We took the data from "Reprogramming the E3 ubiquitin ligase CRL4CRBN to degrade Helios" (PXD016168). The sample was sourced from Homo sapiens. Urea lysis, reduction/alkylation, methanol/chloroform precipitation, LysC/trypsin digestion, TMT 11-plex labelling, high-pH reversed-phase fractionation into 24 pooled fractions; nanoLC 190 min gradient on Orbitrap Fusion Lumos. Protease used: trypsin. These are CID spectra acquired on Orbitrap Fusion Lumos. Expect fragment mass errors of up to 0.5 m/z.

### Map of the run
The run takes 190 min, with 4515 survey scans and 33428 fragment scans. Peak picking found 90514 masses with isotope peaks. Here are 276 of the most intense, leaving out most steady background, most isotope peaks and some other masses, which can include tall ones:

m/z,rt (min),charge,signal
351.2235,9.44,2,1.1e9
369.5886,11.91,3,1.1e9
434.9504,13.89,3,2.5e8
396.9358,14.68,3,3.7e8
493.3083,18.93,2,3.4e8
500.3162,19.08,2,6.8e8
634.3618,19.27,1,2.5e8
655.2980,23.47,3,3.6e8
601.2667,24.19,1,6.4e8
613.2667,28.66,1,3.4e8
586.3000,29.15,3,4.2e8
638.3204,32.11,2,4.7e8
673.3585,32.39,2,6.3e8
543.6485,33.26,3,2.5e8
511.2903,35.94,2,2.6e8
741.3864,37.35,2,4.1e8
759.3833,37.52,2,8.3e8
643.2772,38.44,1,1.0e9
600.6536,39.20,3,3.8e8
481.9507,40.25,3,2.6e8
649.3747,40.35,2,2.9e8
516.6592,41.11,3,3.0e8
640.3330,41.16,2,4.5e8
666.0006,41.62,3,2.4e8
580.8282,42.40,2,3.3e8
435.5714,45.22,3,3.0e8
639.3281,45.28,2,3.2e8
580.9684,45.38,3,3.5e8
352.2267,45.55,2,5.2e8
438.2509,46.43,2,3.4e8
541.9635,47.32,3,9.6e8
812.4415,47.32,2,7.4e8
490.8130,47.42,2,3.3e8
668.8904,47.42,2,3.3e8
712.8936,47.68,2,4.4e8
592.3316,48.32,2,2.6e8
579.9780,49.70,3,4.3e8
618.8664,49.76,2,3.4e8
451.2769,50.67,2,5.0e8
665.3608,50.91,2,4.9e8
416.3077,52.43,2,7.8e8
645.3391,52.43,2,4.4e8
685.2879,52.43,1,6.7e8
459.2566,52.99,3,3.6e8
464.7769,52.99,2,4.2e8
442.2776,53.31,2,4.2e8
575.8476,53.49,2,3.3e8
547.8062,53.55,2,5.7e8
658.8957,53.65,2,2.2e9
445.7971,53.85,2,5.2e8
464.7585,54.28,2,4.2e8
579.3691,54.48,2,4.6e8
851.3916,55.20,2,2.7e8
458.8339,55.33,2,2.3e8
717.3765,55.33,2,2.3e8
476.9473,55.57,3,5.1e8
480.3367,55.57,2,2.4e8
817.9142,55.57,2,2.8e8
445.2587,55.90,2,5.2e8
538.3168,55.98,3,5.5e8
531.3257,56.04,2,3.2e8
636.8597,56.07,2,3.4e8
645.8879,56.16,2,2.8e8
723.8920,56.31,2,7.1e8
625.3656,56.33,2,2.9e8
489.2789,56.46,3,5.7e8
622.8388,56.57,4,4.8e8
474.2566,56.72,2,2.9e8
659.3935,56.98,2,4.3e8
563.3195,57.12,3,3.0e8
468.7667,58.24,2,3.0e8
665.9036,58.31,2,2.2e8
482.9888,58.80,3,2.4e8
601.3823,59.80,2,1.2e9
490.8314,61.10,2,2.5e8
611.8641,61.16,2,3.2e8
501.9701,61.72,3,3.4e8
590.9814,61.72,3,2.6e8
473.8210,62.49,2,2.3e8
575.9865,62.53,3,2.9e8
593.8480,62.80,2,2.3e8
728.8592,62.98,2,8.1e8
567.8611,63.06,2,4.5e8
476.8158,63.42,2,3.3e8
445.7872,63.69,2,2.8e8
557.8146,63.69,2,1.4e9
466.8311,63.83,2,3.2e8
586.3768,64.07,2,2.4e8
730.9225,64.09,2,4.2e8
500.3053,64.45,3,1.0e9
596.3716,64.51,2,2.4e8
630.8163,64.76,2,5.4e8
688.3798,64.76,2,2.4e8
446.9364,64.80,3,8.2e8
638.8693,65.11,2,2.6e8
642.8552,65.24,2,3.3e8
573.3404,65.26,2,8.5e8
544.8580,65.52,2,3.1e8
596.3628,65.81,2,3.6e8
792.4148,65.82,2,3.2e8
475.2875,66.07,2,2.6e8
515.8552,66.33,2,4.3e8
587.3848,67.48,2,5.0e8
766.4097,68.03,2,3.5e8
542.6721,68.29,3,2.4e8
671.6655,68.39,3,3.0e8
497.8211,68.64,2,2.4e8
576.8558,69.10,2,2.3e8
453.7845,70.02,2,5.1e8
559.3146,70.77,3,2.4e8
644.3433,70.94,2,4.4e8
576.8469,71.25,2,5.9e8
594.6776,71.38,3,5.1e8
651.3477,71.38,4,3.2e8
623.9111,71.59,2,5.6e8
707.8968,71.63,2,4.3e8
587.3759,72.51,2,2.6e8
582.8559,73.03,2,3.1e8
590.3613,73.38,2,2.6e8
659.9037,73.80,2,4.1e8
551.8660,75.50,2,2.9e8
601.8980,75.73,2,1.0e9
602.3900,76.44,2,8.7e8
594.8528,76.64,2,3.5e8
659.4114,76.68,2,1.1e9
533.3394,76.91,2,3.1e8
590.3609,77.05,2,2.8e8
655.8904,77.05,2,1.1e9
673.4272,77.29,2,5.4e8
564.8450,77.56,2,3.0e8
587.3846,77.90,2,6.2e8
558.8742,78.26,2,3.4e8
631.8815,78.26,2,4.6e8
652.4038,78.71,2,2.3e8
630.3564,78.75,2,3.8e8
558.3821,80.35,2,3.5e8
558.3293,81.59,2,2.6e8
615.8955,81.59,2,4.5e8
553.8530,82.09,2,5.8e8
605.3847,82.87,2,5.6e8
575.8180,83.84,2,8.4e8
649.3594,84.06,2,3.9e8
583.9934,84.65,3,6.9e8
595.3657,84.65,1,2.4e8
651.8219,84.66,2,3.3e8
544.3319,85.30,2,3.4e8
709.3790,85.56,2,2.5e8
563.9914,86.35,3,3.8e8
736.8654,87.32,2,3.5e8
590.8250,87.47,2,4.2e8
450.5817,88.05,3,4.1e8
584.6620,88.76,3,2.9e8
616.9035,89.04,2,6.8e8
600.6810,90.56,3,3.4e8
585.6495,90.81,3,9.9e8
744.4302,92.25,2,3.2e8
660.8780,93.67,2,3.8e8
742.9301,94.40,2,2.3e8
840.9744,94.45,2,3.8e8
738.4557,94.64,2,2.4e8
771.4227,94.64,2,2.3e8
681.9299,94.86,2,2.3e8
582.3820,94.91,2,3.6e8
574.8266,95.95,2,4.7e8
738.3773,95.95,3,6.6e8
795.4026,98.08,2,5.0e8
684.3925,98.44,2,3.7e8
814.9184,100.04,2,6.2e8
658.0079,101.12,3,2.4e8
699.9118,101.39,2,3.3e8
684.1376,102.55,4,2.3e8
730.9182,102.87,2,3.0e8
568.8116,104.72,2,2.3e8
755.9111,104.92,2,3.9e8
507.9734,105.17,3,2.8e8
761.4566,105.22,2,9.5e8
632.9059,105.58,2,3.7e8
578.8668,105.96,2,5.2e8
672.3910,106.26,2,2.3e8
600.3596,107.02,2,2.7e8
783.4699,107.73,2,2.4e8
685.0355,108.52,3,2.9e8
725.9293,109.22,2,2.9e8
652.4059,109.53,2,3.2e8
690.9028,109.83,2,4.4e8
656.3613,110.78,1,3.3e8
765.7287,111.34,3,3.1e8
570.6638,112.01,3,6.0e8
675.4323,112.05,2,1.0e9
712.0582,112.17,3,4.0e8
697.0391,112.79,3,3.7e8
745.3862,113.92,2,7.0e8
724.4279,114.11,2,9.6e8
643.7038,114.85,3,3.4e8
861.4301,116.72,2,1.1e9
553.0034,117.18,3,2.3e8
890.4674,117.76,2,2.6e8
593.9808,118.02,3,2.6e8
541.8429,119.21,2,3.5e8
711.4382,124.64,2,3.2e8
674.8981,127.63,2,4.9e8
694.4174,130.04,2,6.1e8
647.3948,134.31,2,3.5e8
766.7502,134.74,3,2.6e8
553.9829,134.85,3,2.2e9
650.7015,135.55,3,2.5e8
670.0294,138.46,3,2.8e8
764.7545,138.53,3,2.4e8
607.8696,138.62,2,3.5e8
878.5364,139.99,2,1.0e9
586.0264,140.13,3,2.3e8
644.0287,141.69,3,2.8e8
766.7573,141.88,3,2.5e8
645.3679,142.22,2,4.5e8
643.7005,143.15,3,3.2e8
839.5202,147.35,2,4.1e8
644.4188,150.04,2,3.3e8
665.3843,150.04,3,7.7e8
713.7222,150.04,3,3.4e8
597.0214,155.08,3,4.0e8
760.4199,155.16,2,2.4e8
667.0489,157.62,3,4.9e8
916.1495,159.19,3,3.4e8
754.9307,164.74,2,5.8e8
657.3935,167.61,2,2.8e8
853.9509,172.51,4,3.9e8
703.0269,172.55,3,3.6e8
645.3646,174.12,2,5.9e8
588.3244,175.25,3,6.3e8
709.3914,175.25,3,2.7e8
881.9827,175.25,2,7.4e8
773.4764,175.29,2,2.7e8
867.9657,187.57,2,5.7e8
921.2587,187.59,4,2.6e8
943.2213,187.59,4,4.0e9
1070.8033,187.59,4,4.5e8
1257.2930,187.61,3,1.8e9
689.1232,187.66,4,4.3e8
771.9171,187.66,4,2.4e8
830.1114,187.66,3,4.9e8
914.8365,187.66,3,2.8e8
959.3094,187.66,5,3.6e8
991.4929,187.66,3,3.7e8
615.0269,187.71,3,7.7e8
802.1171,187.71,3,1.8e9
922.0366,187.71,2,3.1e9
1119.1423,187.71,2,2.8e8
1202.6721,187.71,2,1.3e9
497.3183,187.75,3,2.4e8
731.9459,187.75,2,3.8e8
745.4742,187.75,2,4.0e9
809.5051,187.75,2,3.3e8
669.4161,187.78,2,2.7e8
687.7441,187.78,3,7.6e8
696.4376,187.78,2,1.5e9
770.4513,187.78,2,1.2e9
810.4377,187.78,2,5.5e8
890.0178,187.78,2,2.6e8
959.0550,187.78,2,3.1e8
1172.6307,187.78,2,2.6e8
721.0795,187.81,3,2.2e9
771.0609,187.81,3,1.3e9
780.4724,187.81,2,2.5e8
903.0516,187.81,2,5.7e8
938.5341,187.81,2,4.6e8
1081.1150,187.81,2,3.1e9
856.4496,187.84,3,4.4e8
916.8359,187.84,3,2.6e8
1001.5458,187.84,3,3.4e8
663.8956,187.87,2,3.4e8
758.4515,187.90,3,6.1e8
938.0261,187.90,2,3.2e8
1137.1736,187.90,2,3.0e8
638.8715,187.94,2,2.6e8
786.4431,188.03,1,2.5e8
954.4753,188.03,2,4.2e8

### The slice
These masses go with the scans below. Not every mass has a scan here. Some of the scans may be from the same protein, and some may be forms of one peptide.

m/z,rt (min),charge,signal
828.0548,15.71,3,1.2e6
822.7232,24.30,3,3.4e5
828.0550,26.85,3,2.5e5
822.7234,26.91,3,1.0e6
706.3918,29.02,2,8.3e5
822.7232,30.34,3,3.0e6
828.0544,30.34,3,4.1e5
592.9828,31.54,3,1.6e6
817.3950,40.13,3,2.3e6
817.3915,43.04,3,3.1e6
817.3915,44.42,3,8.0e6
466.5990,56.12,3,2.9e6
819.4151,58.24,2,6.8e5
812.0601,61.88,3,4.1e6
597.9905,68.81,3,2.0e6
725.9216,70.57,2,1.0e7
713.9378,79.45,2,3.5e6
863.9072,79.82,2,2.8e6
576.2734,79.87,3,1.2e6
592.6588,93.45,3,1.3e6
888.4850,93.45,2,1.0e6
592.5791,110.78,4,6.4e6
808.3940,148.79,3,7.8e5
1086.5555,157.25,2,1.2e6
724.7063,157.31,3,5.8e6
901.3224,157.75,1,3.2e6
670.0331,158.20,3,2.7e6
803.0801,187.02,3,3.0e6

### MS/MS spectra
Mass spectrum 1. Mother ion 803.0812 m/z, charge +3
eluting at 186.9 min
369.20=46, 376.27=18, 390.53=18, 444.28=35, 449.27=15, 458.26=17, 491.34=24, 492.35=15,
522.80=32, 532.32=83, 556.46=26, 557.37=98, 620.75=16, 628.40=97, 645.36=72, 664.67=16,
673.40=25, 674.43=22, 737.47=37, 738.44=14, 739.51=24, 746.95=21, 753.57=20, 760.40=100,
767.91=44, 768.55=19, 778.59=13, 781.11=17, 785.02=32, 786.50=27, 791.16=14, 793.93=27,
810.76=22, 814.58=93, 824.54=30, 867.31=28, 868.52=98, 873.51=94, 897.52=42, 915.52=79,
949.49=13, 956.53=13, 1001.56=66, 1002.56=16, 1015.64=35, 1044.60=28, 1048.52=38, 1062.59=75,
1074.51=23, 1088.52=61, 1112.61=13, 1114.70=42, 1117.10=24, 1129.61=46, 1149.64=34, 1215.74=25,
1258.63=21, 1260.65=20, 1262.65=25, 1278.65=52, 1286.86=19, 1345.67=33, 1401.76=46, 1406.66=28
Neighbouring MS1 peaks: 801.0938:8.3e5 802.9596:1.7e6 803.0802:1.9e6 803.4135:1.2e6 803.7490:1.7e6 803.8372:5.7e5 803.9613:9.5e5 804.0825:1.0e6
Candidates, best first:
1. [+229.1629]-DVLAWTFSEQQLDLYHGR (prob. 99%)
Protein: Signal-induced proliferation-associated protein 1 (SIPA1, Q96FS4)
Ion assignments: y6 (760.40), b3 (557.37), b4 (628.40), y7 (873.51), b5 (814.58), y4 (532.32), b6 (915.52), b7 (1062.59), y5 (645.36), y8 (1001.56), b16^2+ (1088.52), b9 (1278.65), y3 (369.20), y9 (1129.61), b11^2+ (767.91), b6-H2O (897.52), b2 (444.28), b8 (1149.64), y11 (1345.67), b12^2+ (824.54), b7-H2O (1044.60), b10 (1406.66), a5 (786.50), y9-H2O^2+ (556.46), y11^2+ (673.40), b17^2+ (1117.10), y12^2+ (746.95), y10 (1258.63), b9-H2O (1260.65), b6^2+ (458.26), y8 M+1 (1002.56), y9-NH3 (1112.61)

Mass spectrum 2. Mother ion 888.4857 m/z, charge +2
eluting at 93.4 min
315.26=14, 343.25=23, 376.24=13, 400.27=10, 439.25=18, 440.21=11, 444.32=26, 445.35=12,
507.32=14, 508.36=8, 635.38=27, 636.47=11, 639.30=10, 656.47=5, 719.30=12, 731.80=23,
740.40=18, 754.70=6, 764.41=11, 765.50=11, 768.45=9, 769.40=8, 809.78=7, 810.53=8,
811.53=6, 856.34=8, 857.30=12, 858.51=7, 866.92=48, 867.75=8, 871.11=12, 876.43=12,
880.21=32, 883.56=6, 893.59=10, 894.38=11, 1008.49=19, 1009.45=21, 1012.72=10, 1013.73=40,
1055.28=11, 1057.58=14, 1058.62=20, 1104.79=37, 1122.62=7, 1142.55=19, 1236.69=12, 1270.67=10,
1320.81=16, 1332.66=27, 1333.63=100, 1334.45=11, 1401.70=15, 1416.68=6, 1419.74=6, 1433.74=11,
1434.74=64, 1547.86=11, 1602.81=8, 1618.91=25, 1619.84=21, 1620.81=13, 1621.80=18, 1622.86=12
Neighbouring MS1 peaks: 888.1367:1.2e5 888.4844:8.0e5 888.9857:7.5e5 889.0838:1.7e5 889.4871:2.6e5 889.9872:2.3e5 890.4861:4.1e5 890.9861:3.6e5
Candidates, best first:
1. [+229.1629]-ITPNIDEEGAMK[+229.1629] (prob. 99%)
Protein: Dedicator of cytokinesis protein 11 (DOCK11, Q5JSL3)
Ion assignments: y10 (1332.66), y4 (635.38), b2 (444.32), b1 (343.25), y7 (1008.49), a5 (740.40), a1 (315.26), y2 (507.32), y1 (376.24), y6-NH3 (876.43), y11 (1433.74), y4 M+1 (636.47), y5 (764.41), y6 (893.59), b5 (768.45), b6 (883.56), y11-NH3 (1416.68)

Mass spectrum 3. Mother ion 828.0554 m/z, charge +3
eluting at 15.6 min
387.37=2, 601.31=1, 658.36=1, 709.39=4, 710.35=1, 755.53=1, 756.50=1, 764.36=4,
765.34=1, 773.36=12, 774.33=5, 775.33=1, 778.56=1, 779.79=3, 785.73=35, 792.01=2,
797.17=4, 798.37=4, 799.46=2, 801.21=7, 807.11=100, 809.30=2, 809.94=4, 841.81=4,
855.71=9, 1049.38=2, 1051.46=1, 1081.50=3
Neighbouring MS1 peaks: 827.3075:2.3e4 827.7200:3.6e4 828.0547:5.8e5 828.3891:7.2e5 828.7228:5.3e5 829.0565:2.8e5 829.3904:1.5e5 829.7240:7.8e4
Candidates, best first:
1. [+229.1629]-ENQGPAPQGM[+15.9949]IM[+15.9949]GHPPQEM[+15.9949]R (prob. 40%)
2. another sequence or form (prob. 60%)
Protein: pre-mRNA 3' end processing protein WDR33 (WDR33, Q9C0J8), if the peptide is right
Ion assignments: y6 (773.36), b14^2+ or y15-H2O^2+ (855.71), y6 M+1 (774.33), a6 (798.37), b18^2+ (1081.50), b3 (601.31)

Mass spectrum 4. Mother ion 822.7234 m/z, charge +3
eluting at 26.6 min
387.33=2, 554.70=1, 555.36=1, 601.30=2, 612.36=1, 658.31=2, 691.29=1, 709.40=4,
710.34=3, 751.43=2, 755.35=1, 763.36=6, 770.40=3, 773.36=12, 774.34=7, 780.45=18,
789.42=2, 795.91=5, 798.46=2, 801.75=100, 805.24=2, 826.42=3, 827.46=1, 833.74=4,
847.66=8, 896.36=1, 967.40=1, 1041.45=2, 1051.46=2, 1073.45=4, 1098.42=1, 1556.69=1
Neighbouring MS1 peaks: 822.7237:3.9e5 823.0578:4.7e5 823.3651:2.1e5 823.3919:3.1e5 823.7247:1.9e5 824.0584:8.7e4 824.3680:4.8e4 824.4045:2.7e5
Candidates, best first:
1. [+229.1629]-ENQGPAPQGM[+15.9949]IMGHPPQEM[+15.9949]R (prob. 85%)
2. [+229.1629]-ENQGPAPQGMIM[+15.9949]GHPPQEM[+15.9949]R (prob. 10%)
Protein: pre-mRNA 3' end processing protein WDR33 (WDR33, Q9C0J8)
Ion assignments, assuming the first: y6 (773.36), b14^2+ or y15-H2O^2+ (847.66), y6 M+1 (774.34), y13-H2O^2+ (763.36), b18^2+ (1073.45), b6 (826.42), a6 (798.46), b3 (601.30), b6 M+1 (827.46), y8 (967.40), y9 (1098.42), b13 (1556.69)

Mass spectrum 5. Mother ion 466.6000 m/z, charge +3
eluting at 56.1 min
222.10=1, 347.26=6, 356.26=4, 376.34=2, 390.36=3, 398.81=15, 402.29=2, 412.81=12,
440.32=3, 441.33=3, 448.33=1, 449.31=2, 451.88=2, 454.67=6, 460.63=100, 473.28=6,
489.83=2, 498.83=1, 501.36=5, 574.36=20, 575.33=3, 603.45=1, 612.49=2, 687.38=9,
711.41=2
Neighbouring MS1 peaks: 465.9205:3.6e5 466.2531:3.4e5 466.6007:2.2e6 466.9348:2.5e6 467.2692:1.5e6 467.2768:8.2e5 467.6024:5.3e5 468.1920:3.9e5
Candidates, best first:
1. [+229.1629]-SLAWHTALNR (prob. 99%)
Protein: Rotatin (RTTN, Q86VV8)
Ion assignments: p-H2O^3+ (460.63), y5 (574.36), b5^2+ (412.81), b4 (687.38), y6-H2O^2+ (347.26), y4 (473.28), b3 (501.36), y6^2+ (356.26), y5 M+1 (575.33), y7-H2O^2+ (440.32), b7-H2O^2+ (489.83), y6 (711.41)

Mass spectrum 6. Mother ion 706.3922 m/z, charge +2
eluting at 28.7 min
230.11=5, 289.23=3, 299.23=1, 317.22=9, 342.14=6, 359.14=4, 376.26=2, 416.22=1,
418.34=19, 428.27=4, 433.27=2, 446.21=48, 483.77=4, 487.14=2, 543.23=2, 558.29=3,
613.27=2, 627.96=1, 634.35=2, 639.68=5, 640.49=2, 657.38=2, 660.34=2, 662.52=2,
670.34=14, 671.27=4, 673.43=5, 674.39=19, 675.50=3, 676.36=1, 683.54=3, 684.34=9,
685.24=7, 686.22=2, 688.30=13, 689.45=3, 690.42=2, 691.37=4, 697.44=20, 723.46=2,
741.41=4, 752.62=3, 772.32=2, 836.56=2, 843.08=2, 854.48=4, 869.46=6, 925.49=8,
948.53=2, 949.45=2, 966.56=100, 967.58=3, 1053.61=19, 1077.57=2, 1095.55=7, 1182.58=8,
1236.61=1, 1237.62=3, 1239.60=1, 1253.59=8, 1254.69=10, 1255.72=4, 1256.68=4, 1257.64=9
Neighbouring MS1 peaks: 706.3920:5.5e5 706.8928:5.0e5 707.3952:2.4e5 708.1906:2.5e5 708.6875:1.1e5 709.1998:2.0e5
Candidates, best first:
1. [+229.1629]-SEPPTLAQPSR (prob. 99%)
Protein: STE20-like serine/threonine-protein kinase (SLK, Q9H2G2)
Ion assignments: y9 (966.56), b2 (446.21), p-H2O^2+ (697.44), a2 (418.34), b8 (1053.61), b1 (317.22), b7 (925.49), y10 (1095.55), y8 (869.46), y3-NH3 (342.14), b6 (854.48), b2-H2O (428.27), b5 (741.41), y9^2+ (483.77), y3 (359.14), y5 (558.29), y9 M+1 (967.58), b10 (1237.62), a1 (289.23), b5-H2O (723.46), b3 (543.23), y4 (487.14), y9-NH3 (949.45), y9-H2O (948.53), y10-H2O (1077.57)

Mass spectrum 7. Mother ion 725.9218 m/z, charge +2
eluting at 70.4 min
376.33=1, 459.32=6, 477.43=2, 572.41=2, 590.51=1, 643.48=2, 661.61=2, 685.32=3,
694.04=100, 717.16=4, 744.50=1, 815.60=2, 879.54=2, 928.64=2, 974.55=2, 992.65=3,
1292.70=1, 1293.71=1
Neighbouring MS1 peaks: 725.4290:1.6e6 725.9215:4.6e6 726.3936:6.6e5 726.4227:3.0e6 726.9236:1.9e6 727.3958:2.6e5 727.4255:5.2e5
Candidates, best first:
1. [+229.1629]-NDIAM[+15.9949]AITK[+229.1629] (prob. 90%)
Protein: Nuclear transcription factor Y subunit gamma (NFYC, Q13952)
Ion assignments: b2 (459.32), p-H2O^2+ (717.16), y7 (992.65), y2 (477.43), b3 (572.41), b7 (974.55), y6 (879.54), y1 (376.33), y3 (590.51)

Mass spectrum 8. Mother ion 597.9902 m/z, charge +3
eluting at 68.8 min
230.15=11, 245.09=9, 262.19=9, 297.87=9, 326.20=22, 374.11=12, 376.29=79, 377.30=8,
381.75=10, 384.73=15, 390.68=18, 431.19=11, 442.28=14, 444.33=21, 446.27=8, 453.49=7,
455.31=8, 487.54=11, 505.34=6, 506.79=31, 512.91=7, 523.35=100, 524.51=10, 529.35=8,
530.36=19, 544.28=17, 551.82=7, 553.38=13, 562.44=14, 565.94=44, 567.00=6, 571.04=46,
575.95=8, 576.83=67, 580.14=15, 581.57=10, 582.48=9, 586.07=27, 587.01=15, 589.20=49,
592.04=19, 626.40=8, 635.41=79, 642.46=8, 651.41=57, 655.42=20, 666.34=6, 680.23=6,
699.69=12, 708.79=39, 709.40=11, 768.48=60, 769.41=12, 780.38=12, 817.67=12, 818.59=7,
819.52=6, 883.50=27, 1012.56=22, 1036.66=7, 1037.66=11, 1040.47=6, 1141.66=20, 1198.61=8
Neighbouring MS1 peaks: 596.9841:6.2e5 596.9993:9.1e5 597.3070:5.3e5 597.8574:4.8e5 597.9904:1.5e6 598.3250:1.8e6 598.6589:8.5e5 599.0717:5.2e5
Relative to scan 2, the neutral mass is about 15.99 Da heavier. The peaks in common include scan 2's b2, b5, b6 and y1. Shifted by that mass: that scan's y2 to 523.35, y4 to 651.41, y5 to 780.38.
Candidates, best first:
1. [+229.1629]-ITPNIDEEGAM[+15.9949]K[+229.1629] (prob. 99%)
Protein: Dedicator of cytokinesis protein 11 (DOCK11, Q5JSL3)
Ion assignments: y2 (523.35), b10^2+ (635.41), y1 (376.29), b5 (768.48), y4 (651.41), b8^2+ (571.04), b11^2+ (708.79), b7^2+ (506.79), b6 (883.50), y4^2+ (326.20), b7 (1012.56), b2 (444.33), b4 (655.42), b8 (1141.66), p-H2O^3+ (592.04), y5^2+ (390.68), b6^2+ (442.28), b8-H2O^2+ (562.44), y5 (780.38), b5 M+1 (769.41), y2 M+1 (524.51), y3^2+ (297.87), y2^2+ (262.19), b9 (1198.61), y6-H2O^2+ (446.27), y6^2+ (455.31), y9^2+ or b10-H2O^2+ (626.40), y1 M+1 (377.30), y7^2+ (512.91), y2-H2O (505.34)

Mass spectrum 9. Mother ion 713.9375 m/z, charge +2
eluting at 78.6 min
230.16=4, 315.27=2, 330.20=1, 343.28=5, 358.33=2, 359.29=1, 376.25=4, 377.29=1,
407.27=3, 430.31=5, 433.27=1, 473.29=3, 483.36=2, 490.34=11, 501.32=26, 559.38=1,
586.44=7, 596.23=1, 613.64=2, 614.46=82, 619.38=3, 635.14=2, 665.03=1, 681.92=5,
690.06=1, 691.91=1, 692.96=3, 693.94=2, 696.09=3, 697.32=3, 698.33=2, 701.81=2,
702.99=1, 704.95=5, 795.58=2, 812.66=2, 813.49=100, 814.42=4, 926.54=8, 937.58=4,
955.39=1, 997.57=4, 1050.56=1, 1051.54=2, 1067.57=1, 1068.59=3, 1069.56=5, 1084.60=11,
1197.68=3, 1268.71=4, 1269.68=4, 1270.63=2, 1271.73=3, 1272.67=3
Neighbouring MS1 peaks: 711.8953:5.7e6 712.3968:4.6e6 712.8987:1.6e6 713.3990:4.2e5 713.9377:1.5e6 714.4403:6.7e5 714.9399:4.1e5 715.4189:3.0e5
Candidates, best first:
1. [+229.1629]-LSALPPEGGK[+229.1629] (prob. 99%)
Protein: Reticulon-4 (RTN4, Q9NQC3)
Ion assignments: y6 (813.49), b4 (614.46), b3 (501.32), y9 (1084.60), y3 (490.34), y7 (926.54), a4 (586.44), p-H2O^2+ (704.95), b1 (343.28), b2 (430.31), b7 (937.58), y6 M+1 (814.42), y8 (997.57), y1 (376.25), y6^2+ (407.27), y4 (619.38), y1-H2O (358.33), b3-H2O (483.36), b9 (1051.54), a1 (315.27), y1 M+1 (377.29), y2 (433.27)

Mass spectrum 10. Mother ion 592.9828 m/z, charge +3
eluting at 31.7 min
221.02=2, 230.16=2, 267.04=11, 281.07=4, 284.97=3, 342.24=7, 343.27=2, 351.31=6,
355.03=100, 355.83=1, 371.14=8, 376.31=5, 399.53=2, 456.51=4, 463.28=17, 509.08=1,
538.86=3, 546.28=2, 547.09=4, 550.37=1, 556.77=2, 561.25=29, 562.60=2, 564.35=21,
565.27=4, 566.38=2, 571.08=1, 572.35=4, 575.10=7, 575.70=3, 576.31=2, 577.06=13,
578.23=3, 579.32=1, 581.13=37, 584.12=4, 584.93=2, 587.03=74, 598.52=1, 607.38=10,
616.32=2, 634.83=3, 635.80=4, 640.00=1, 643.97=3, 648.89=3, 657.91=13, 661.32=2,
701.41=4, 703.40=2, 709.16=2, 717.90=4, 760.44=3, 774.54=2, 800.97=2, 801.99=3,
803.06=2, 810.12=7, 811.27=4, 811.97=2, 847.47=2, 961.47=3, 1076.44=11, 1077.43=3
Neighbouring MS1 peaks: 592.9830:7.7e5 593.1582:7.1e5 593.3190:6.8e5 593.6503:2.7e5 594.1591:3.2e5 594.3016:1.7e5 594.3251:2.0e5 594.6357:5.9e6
Candidates, best first:
1. [+229.1629]-ILC[+57.0215]SGSNDHTSK[+229.1629] (prob. 99%)
Protein: pre-mRNA 3' end processing protein WDR33 (WDR33, Q9C0J8)
Ion assignments: p-H2O^3+ (587.03), y9^2+ (581.13), y3 (564.35), y2 (463.28), b10^2+ (657.91), b8 (1076.44), b9^2+ (607.38), y4^2+ (351.31), y1 (376.31), y11^2+ (717.90), y3 M+1 (565.27), b10-H2O^2+ (648.89), b8 M+1 (1077.43), b5 (760.44), b7 (961.47), b8^2+ (538.86), b6 (847.47)

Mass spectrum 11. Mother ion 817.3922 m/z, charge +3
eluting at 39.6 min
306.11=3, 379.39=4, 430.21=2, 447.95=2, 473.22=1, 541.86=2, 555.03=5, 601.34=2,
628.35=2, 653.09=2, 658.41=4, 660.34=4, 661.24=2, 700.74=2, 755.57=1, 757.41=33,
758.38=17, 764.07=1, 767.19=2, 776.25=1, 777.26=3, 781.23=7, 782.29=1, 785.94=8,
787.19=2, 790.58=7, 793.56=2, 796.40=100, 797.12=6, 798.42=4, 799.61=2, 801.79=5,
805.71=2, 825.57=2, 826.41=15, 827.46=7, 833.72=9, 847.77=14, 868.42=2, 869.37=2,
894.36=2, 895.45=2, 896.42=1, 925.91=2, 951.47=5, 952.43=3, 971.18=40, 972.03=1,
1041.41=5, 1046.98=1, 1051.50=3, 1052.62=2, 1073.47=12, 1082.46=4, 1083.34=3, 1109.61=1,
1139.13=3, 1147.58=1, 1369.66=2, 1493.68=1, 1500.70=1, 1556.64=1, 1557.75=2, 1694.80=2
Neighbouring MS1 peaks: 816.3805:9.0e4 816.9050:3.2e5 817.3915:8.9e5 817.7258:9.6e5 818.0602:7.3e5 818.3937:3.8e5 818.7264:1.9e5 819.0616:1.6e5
Against scan 4, the neutral mass is about 15.99 Da lighter. The peaks in common include scan 4's b3, b6 and b18^2+. Moved by the same mass: scan 4's y6 to 757.41, y8 to 951.47, y9 to 1082.46.
Candidates, best first:
1. [+229.1629]-ENQGPAPQGM[+15.9949]IMGHPPQEMR (prob. 98%)
Protein: pre-mRNA 3' end processing protein WDR33 (WDR33, Q9C0J8)
Ion assignments: y6 (757.41), y6 M+1 (758.38), b6 (826.41), b14^2+ (847.77), b18^2+ (1073.47), b6 M+1 (827.46), y8 (951.47), y6^2+ (379.39), a6 (798.42), y5 (660.34), y9 (1082.46), b4 (658.41), y2 (306.11), y8 M+1 (952.43), b8 (1051.50), y9 M+1 (1083.34), y7 (894.36), b3 (601.34), b8 M+1 (1052.62), y5 M+1 (661.24)

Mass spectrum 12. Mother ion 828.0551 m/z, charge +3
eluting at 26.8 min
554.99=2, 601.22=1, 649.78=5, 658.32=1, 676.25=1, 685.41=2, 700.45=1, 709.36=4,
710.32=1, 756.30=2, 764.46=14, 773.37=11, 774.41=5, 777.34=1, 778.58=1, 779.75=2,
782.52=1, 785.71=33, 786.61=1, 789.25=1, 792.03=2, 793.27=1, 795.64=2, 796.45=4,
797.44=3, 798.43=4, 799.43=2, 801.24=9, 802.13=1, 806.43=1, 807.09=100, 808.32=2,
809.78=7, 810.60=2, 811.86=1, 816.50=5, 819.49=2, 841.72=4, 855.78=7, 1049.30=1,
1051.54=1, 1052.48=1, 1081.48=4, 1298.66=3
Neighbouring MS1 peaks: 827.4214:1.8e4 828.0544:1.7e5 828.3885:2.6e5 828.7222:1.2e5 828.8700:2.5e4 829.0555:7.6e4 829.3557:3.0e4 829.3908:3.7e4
Candidates, best first:
1. [+229.1629]-ENQGPAPQGMIM[+31.9898]GHPPQEM[+15.9949]R (prob. 20%)
2. [+229.1629]-ENQGPAPQGM[+31.9898]IMGHPPQEM[+15.9949]R (prob. 15%)
3. another sequence or form (prob. 65%)
Protein: pre-mRNA 3' end processing protein WDR33 (WDR33, Q9C0J8), if the peptide is right
Ion assignments, assuming the first: y6 (773.37), y6 M+1 (774.41), a6 (798.43)

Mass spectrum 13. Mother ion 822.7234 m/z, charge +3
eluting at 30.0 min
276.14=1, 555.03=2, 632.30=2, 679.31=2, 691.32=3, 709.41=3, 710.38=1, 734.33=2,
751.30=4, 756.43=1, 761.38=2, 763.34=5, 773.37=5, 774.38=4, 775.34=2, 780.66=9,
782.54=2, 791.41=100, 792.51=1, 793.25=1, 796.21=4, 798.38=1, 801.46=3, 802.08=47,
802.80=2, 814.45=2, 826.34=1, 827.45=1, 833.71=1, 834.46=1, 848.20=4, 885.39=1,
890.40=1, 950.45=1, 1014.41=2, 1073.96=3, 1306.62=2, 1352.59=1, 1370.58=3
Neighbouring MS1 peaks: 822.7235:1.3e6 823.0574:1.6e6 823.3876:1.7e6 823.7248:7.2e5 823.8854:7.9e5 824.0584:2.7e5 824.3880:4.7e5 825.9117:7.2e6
Candidates, best first:
1. [+229.1629]-ENQGPAPQGMIM[+15.9949]GHPPQEM[+15.9949]R (prob. 45%)
2. [+229.1629]-ENQGPAPQGM[+15.9949]IMGHPPQEM[+15.9949]R (prob. 10%)
3. another sequence or form (prob. 45%)
Protein: pre-mRNA 3' end processing protein WDR33 (WDR33, Q9C0J8), if the peptide is right
Ion assignments, assuming the first: y6 (773.37), y13-H2O^2+ (763.34), b9^2+ (555.03)

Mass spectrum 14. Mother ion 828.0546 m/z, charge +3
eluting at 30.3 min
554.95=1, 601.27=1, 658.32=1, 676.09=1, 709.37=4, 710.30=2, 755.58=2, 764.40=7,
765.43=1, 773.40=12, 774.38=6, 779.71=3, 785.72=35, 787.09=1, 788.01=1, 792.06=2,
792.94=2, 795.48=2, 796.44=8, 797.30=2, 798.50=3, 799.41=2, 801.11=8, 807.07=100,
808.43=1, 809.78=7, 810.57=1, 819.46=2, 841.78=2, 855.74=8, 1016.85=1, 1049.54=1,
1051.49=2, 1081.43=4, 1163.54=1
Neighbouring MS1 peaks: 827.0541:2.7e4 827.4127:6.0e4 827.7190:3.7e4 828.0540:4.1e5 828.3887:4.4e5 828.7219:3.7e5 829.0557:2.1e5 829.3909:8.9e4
Candidates, best first:
1. [+229.1629]-ENQGPAPQGMIM[+31.9898]GHPPQEM[+15.9949]R (prob. 20%)
2. [+229.1629]-ENQGPAPQGM[+31.9898]IMGHPPQEM[+15.9949]R (prob. 15%)
3. another sequence or form (prob. 65%)
Protein: pre-mRNA 3' end processing protein WDR33 (WDR33, Q9C0J8), if the peptide is right
Ion assignments, assuming the first: y6 (773.40), y6 M+1 (774.38), b18^2+ (1081.43), a6 (798.50)

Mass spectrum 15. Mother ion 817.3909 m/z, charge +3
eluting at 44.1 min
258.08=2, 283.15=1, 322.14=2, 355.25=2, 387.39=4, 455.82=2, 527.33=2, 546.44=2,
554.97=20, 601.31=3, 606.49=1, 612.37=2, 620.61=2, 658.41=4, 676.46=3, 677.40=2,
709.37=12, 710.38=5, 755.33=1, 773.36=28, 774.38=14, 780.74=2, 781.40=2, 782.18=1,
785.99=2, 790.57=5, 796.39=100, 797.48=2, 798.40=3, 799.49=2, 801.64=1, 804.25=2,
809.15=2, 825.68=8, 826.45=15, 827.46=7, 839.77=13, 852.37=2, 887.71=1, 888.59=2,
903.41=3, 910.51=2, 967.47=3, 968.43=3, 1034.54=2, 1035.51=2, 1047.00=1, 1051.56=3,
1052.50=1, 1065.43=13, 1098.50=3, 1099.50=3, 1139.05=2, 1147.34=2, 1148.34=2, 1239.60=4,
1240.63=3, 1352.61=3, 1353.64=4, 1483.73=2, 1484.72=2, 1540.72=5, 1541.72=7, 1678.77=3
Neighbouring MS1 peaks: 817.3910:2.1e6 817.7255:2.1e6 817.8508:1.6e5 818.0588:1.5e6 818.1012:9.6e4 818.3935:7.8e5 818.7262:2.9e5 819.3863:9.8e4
Same precursor as scan 11, but 5 min later. A modification may sit on another residue here, which would move the fragments between the two sites. The peaks in common include that scan's b3, b6 and b8.
Candidates, best first:
1. [+229.1629]-ENQGPAPQGMIMGHPPQEM[+15.9949]R (prob. 99%)
Protein: pre-mRNA 3' end processing protein WDR33 (WDR33, Q9C0J8)
Ion assignments: y6 (773.36), b9^2+ (554.97), b6 (826.45), y6 M+1 (774.38), b18^2+ (1065.43), b6 M+1 (827.46), b13 (1540.72), y6^2+ (387.39), b10 (1239.60), y8 (967.47), a6 (798.40), b11 (1352.61), b10 M+1 (1240.63), y5 (676.46), y9 (1098.50), b8 (1051.56), y15-NH3 (1678.77), b3 (601.31), y7 (910.51), b10^2+ (620.61), y2 (322.14), b12 (1483.73), y5 M+1 (677.40), b8 M+1 (1052.50)

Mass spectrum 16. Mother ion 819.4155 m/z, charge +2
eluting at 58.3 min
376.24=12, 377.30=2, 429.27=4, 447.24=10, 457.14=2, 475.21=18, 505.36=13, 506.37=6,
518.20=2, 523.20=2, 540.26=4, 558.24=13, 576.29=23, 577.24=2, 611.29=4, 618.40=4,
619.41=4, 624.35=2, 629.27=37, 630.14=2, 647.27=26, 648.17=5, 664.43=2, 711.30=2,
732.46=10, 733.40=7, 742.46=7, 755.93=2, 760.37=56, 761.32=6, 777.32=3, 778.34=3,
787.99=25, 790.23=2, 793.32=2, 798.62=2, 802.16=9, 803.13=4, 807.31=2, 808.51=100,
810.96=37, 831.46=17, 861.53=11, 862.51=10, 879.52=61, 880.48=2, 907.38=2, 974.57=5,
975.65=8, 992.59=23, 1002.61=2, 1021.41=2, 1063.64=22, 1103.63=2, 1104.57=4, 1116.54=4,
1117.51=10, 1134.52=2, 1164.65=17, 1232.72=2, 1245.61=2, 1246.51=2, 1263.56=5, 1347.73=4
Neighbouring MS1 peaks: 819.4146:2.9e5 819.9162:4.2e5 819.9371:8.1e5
Candidates, best first:
1. QYDQEIENLEK[+229.1629] (prob. 99%)
Protein: STE20-like serine/threonine-protein kinase (SLK, Q9H2G2)
Ion assignments: b6-NH3 (760.37), b5-NH3 (647.27), y2 (505.36), y1 (376.24), y5 (861.53), y4 (732.46), b6-NH3 M+1 (761.32), b5-NH3 M+1 (648.17), y6 (974.57), b9-NH3 (1116.54), y3 (618.40), b6 (777.32), b5 (664.43), b10-NH3 (1245.61), y1 M+1 (377.30), b10-NH3 M+1 (1246.51)

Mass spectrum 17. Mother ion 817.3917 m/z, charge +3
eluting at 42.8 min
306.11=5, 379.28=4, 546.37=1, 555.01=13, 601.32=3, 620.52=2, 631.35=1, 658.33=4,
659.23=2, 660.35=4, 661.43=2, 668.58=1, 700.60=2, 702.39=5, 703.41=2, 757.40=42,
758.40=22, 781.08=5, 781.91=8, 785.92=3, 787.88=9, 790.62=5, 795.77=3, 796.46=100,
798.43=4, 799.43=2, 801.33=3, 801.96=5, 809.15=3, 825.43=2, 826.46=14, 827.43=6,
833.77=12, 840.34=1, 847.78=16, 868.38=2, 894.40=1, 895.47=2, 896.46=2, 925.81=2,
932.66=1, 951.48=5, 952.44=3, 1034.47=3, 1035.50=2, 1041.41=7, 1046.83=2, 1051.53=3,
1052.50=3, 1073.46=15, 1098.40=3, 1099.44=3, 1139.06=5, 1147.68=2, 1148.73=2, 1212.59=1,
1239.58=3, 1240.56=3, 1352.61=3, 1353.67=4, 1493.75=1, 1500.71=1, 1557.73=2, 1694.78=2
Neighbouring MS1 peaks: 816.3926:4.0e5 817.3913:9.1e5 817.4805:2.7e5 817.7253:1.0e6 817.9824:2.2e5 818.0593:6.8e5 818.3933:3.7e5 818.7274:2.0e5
Same precursor as scan 11, but 3 min later. A modification may sit on another residue here, which would move the fragments between the two sites. Shared peaks include that scan's b8, b14^2+, b18^2+, y2, y5, y6, y6^2+ and y8.
Candidates, best first:
1. [+229.1629]-ENQGPAPQGMIM[+15.9949]GHPPQEMR (prob. 99%)
Protein: pre-mRNA 3' end processing protein WDR33 (WDR33, Q9C0J8)
Ion assignments: y6 (757.40), y6 M+1 (758.40), b14^2+ (847.78), b18^2+ (1073.46), b6 (826.46), b9^2+ (555.01), b6 M+1 (827.43), y2 (306.11), y8 (951.48), y5 (660.35), a6 (798.43), b4 (658.33), y6^2+ (379.28), b11 (1352.61), b3 (601.32), y8 M+1 (952.44), b8 (1051.53), y9 (1098.40), b10 (1239.58), b8-NH3 (1034.47), y12^2+ (700.60), y5 M+1 (661.43), b4 M+1 (659.23), b8-NH3 M+1 (1035.50)

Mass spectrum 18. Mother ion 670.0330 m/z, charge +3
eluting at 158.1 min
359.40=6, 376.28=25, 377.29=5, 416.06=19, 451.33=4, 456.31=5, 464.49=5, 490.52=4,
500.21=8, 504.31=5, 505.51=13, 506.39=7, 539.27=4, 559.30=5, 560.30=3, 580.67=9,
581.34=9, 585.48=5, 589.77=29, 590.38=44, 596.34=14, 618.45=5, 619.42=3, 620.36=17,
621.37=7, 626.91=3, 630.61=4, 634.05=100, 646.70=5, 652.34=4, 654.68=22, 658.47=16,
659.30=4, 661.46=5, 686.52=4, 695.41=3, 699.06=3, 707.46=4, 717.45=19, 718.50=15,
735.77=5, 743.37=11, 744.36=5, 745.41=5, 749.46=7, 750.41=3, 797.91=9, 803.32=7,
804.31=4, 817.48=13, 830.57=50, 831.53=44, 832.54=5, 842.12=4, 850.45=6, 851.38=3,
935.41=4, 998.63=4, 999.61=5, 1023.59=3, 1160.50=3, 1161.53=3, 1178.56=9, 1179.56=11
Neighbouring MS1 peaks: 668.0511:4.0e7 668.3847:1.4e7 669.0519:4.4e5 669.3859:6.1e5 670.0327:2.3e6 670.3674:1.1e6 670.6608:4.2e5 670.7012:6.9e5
Candidates, best first:
1. [+229.1629]-FLQVLPAC[+57.0215]TEDEK[+229.1629] (prob. 99%)
Protein: Rotatin (RTTN, Q86VV8)
Ion assignments: b5 (830.57), a3 (590.38), y8^2+ (589.77), y1 (376.28), b4 (717.45), y3 (620.36), y2 or y6^2+ (505.51), b11-H2O^2+ (743.37), y8 (1178.56), y4 (749.46), y5 (850.45), b3 (618.45), b7 (998.63), y4 M+1 (750.41), y5 M+1 (851.38), y8-H2O (1160.50)

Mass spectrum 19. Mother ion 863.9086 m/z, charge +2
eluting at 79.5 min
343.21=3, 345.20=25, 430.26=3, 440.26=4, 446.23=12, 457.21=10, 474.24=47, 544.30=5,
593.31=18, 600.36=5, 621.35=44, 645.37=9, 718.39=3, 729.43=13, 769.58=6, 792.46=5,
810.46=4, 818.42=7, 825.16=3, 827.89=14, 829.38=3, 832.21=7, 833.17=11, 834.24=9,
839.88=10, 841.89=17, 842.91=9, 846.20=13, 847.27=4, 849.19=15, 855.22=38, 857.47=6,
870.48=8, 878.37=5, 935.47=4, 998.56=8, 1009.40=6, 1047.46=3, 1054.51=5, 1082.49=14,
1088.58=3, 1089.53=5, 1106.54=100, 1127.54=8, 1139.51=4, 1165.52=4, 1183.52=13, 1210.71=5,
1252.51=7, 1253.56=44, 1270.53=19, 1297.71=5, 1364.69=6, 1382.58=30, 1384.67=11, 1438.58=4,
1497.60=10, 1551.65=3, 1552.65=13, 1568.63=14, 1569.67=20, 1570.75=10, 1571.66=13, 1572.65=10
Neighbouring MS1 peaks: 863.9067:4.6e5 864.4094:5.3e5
Candidates, best first:
1. [+229.1629]-DEFPC[+57.0215]GFTSPANR (prob. 99%)
Protein: Dedicator of cytokinesis protein 11 (DOCK11, Q5JSL3)
Ion assignments: y10 (1106.54), b2 (474.24), b3 (621.35), y11 (1253.56), p-H2O^2+ (855.22), y12 (1382.58), b1 (345.20), b9 (1270.53), a3 (593.31), b7 (1082.49), b8 (1183.52), b12 (1552.65), a2 (446.23), y4 (457.21), y6 (645.37), b9-H2O (1252.51), y9 (1009.40), y12-H2O (1364.69), y5 (544.30), y10-NH3 (1089.53), a7 (1054.51), y7 (792.46), b5 (878.37), b8-H2O (1165.52), y4-NH3 (440.26), b6 (935.47), b11 (1438.58), y3-NH3 (343.21), y10-H2O (1088.58), b4 (718.39)

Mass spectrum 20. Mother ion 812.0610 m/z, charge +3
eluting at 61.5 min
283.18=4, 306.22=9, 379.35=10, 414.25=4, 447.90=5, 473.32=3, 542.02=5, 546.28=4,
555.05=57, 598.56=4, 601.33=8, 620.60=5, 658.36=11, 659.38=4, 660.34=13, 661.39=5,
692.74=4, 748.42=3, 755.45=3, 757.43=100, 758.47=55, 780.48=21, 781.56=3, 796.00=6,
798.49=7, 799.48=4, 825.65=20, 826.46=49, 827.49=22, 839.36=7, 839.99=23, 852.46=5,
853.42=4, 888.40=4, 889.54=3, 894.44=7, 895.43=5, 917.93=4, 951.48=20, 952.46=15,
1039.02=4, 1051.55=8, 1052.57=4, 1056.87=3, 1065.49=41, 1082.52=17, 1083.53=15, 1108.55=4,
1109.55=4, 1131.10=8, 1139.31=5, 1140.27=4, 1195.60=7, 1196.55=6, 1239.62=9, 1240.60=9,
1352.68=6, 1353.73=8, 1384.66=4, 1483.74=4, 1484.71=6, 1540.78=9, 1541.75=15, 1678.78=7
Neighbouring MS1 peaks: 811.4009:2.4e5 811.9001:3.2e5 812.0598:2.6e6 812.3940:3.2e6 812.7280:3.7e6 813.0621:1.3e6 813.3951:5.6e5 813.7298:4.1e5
Compared with scan 15, this peptide measures about 15.99 Da lighter. Shared peaks include that scan's b3, b6, b8, b10, b11, b12 and b13. Shifted by that mass, divided by the ion's charge: that scan's y2 to 306.22, y5 to 660.34, y6 to 757.43, y6^2+ to 379.35, y7 to 894.44.
Candidates, best first:
1. [+229.1629]-ENQGPAPQGMIMGHPPQEMR (prob. 99%)
Protein: pre-mRNA 3' end processing protein WDR33 (WDR33, Q9C0J8)
Ion assignments: y6 (757.43), y6 M+1 (758.47), b6 (826.46), b18^2+ or y9-NH3 (1065.49), b6 M+1 (827.49), y8 (951.48), y9 (1082.52), y9 M+1 (1083.53), y8 M+1 (952.46), y5 (660.34), b4 (658.36), y6^2+ (379.35), b13 (1540.78), y2 (306.22), b10 (1239.62), b8 (1051.55), b3 (601.33), b14^2+ (839.36), y7 (894.44), a6 (798.49), y10 (1195.60), b11 (1352.68), y14-H2O^2+ (796.00), y5 M+1 (661.39), y7 M+1 (895.43), y7^2+ (447.90), b12 (1483.74), y10^2+ (598.56), b9 (1108.55), b8 M+1 (1052.57), y4-NH3 (546.28), y17^2+ (917.93), b4 M+1 (659.38), b9 M+1 (1109.55), b2 (473.32), b5 (755.45)

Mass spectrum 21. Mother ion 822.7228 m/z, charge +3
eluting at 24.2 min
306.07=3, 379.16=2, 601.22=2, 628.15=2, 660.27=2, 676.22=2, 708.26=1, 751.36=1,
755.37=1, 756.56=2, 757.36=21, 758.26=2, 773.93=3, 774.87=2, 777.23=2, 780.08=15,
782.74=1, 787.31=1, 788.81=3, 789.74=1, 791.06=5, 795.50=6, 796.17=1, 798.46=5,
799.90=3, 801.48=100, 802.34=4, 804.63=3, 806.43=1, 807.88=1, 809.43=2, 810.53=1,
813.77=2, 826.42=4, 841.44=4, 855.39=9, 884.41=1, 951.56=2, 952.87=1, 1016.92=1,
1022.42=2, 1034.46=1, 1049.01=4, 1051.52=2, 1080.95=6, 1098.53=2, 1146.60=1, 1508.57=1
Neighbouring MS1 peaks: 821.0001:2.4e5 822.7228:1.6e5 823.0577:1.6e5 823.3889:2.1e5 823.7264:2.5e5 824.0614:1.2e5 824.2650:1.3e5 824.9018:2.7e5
Compared with scan 11, this peptide measures about 15.99 Da heavier. The peaks in common include that scan's b6, y2, y5 and y6. Shifted by that mass, divided by the ion's charge: scan 11's b14^2+ to 855.39.
Candidates, best first:
1. [+229.1629]-ENQGPAPQGM[+15.9949]IM[+15.9949]GHPPQEMR (prob. 99%)
Protein: pre-mRNA 3' end processing protein WDR33 (WDR33, Q9C0J8)
Ion assignments: y6 (757.36), b14^2+ (855.39), b18^2+ (1080.95), a6 (798.46), b6 (826.42), y2 (306.07), b6-NH3 (809.43), y5 (660.27), y6 M+1 (758.26), b6-NH3 M+1 (810.53)

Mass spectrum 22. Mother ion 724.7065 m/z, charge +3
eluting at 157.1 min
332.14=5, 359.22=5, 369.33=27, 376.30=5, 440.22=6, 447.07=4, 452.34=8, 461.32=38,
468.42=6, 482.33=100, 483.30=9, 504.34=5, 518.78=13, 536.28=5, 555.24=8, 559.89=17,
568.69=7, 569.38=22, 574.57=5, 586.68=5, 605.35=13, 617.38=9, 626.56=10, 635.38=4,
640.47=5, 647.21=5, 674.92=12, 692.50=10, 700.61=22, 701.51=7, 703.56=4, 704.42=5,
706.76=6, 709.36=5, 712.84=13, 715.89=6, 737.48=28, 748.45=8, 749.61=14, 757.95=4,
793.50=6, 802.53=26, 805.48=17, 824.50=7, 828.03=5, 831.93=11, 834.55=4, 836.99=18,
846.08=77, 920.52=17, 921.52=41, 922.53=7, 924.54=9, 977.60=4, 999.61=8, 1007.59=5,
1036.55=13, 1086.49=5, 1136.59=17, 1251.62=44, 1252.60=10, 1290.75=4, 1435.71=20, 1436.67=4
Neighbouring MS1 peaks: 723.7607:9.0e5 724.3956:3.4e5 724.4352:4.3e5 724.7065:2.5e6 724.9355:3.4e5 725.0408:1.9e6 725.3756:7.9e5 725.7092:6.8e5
Candidates, best first:
1. [+229.1629]-DLFSLDSEDPSPASPPLR (prob. 99%)
Protein: PAXIP1-associated glutamate-rich protein 1 (PAGR1, Q9BTK6)
Ion assignments: y4 (482.33), b14^2+ (846.08), b9 (1251.62), y9 (921.52), y9^2+ (461.32), y7 (737.48), y7^2+ (369.33), b13^2+ (802.53), y5 (569.38), b11 (1435.71), b14-H2O^2+ (836.99), b8 (1136.59), b5 (805.48), b6 (920.52), y10^2+ (518.78), y10 (1036.55), b3 (605.35), b10^2+ (674.92), b9^2+ (626.56), b4 (692.50), y4 M+1 (483.30), b9-H2O^2+ (617.38), y9-H2O^2+ (452.34), b17^2+ (999.61), y8 (824.50), y9 M+1 (922.53), b13-H2O^2+ (793.50), b2-H2O (440.22), b7 (1007.59), b11-H2O^2+ (709.36), y6 (640.47), b11 M+1 (1436.67), b12-H2O^2+ (757.95)

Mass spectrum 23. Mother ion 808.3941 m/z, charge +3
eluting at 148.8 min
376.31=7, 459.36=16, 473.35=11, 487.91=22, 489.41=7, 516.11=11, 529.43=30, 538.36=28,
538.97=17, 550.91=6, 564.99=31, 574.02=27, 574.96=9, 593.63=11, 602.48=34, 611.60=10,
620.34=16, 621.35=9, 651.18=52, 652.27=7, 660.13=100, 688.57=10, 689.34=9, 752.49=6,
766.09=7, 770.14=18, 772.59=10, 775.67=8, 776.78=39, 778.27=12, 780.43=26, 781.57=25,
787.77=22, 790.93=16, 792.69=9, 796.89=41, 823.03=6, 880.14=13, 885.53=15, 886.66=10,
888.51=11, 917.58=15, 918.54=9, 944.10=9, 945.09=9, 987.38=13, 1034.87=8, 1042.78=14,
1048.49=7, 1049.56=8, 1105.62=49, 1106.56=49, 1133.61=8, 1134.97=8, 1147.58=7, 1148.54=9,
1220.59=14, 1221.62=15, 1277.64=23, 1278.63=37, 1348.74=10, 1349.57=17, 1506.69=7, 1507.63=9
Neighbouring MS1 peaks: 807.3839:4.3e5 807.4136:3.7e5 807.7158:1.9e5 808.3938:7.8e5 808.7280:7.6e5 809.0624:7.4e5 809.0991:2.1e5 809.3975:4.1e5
Candidates, best first:
1. [+229.1629]-GYGIC[+57.0215]HGTAGN[+0.9840]GYSFLSLYR (prob. 98%)
Protein: LanC-like protein 2 (LANCL2, Q9NS86)
Ion assignments: b11^2+ (660.13), y9 (1105.62), b10^2+ (602.48), y4 (538.36), b9^2+ (574.02), b5 (780.43), y11 (1277.64), b7^2+ (487.91), b13^2+ (770.14), b4 (620.34), b6^2+ (459.36), y7 (885.53), b6 (917.58), y10 (1220.59), y18^2+ or b17^2+ (987.38), y12 (1348.74), b12^2+ (688.57), y7 M+1 (886.66), b6 M+1 (918.54), y14 (1506.69), b3-H2O (489.41), y8 (1048.49), a5 (752.49)

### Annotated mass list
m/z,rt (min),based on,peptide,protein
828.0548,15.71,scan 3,[+229.1629]-ENQGPAPQGM[+15.9949]IM[+15.9949]GHPPQEM[+15.9949]R (only a guess),"WDR33, if the peptide is right"
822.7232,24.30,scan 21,[+229.1629]-ENQGPAPQGM[+15.9949]IM[+15.9949]GHPPQEMR,WDR33
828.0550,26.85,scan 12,[+229.1629]-ENQGPAPQGMIM[+31.9898]GHPPQEM[+15.9949]R (only a guess),"WDR33, if the peptide is right"
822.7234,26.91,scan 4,[+229.1629]-ENQGPAPQGM[+15.9949]IMGHPPQEM[+15.9949]R (site uncertain),WDR33
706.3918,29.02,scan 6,[+229.1629]-SEPPTLAQPSR,SLK
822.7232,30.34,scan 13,[+229.1629]-ENQGPAPQGMIM[+15.9949]GHPPQEM[+15.9949]R (only a guess),"WDR33, if the peptide is right"
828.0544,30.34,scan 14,[+229.1629]-ENQGPAPQGMIM[+31.9898]GHPPQEM[+15.9949]R (only a guess),"WDR33, if the peptide is right"
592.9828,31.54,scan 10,[+229.1629]-ILC[+57.0215]SGSNDHTSK[+229.1629],WDR33
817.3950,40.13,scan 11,[+229.1629]-ENQGPAPQGM[+15.9949]IMGHPPQEMR,WDR33
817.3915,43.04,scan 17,[+229.1629]-ENQGPAPQGMIM[+15.9949]GHPPQEMR,WDR33
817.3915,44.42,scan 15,[+229.1629]-ENQGPAPQGMIMGHPPQEM[+15.9949]R,WDR33
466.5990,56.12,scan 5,[+229.1629]-SLAWHTALNR,RTTN
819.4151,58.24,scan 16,QYDQEIENLEK[+229.1629],SLK
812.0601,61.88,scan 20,[+229.1629]-ENQGPAPQGMIMGHPPQEMR,WDR33
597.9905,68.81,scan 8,[+229.1629]-ITPNIDEEGAM[+15.9949]K[+229.1629],DOCK11
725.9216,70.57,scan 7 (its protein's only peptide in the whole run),[+229.1629]-NDIAM[+15.9949]AITK[+229.1629],NFYC (rests on one peptide)
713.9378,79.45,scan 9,[+229.1629]-LSALPPEGGK[+229.1629],RTN4
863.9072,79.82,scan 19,[+229.1629]-DEFPC[+57.0215]GFTSPANR,DOCK11
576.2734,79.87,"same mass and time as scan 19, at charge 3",[+229.1629]-DEFPC[+57.0215]GFTSPANR,DOCK11
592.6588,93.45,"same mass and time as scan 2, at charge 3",[+229.1629]-ITPNIDEEGAMK[+229.1629],DOCK11
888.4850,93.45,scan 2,[+229.1629]-ITPNIDEEGAMK[+229.1629],DOCK11
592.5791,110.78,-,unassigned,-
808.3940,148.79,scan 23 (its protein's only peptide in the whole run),[+229.1629]-GYGIC[+57.0215]HGTAGN[+0.9840]GYSFLSLYR,LANCL2 (rests on one peptide)
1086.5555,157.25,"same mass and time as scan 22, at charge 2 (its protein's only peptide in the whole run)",[+229.1629]-DLFSLDSEDPSPASPPLR,PAGR1 (rests on one peptide)
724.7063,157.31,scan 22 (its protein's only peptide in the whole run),[+229.1629]-DLFSLDSEDPSPASPPLR,PAGR1 (rests on one peptide)
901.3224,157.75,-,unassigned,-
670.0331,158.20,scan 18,[+229.1629]-FLQVLPAC[+57.0215]TEDEK[+229.1629],RTTN
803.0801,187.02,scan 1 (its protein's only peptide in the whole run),[+229.1629]-DVLAWTFSEQQLDLYHGR,SIPA1 (rests on one peptide)

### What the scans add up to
- Scans 2, 8 and 19: 2 peptides of Dedicator of cytokinesis protein 11 (DOCK11, Q5JSL3). These scans cover residues 1200-1212 and 1669-1680 of its 2073 residues.
- Scans 4, 10, 11, 15, 17, 20 and 21: 2 peptides of pre-mRNA 3' end processing protein WDR33 (WDR33, Q9C0J8). These scans cover residues 389-400 and 792-811 of its 1336 residues. Scans 3, 12, 13 and 14 may belong here too.
- Scans 5 and 18: 2 peptides of Rotatin (RTTN, Q86VV8). These scans cover residues 1119-1141 of its 2226 residues.
- Scans 6 and 16: 2 peptides of STE20-like serine/threonine-protein kinase (SLK, Q9H2G2). These scans cover residues 250-260 and 873-883 of its 1235 residues.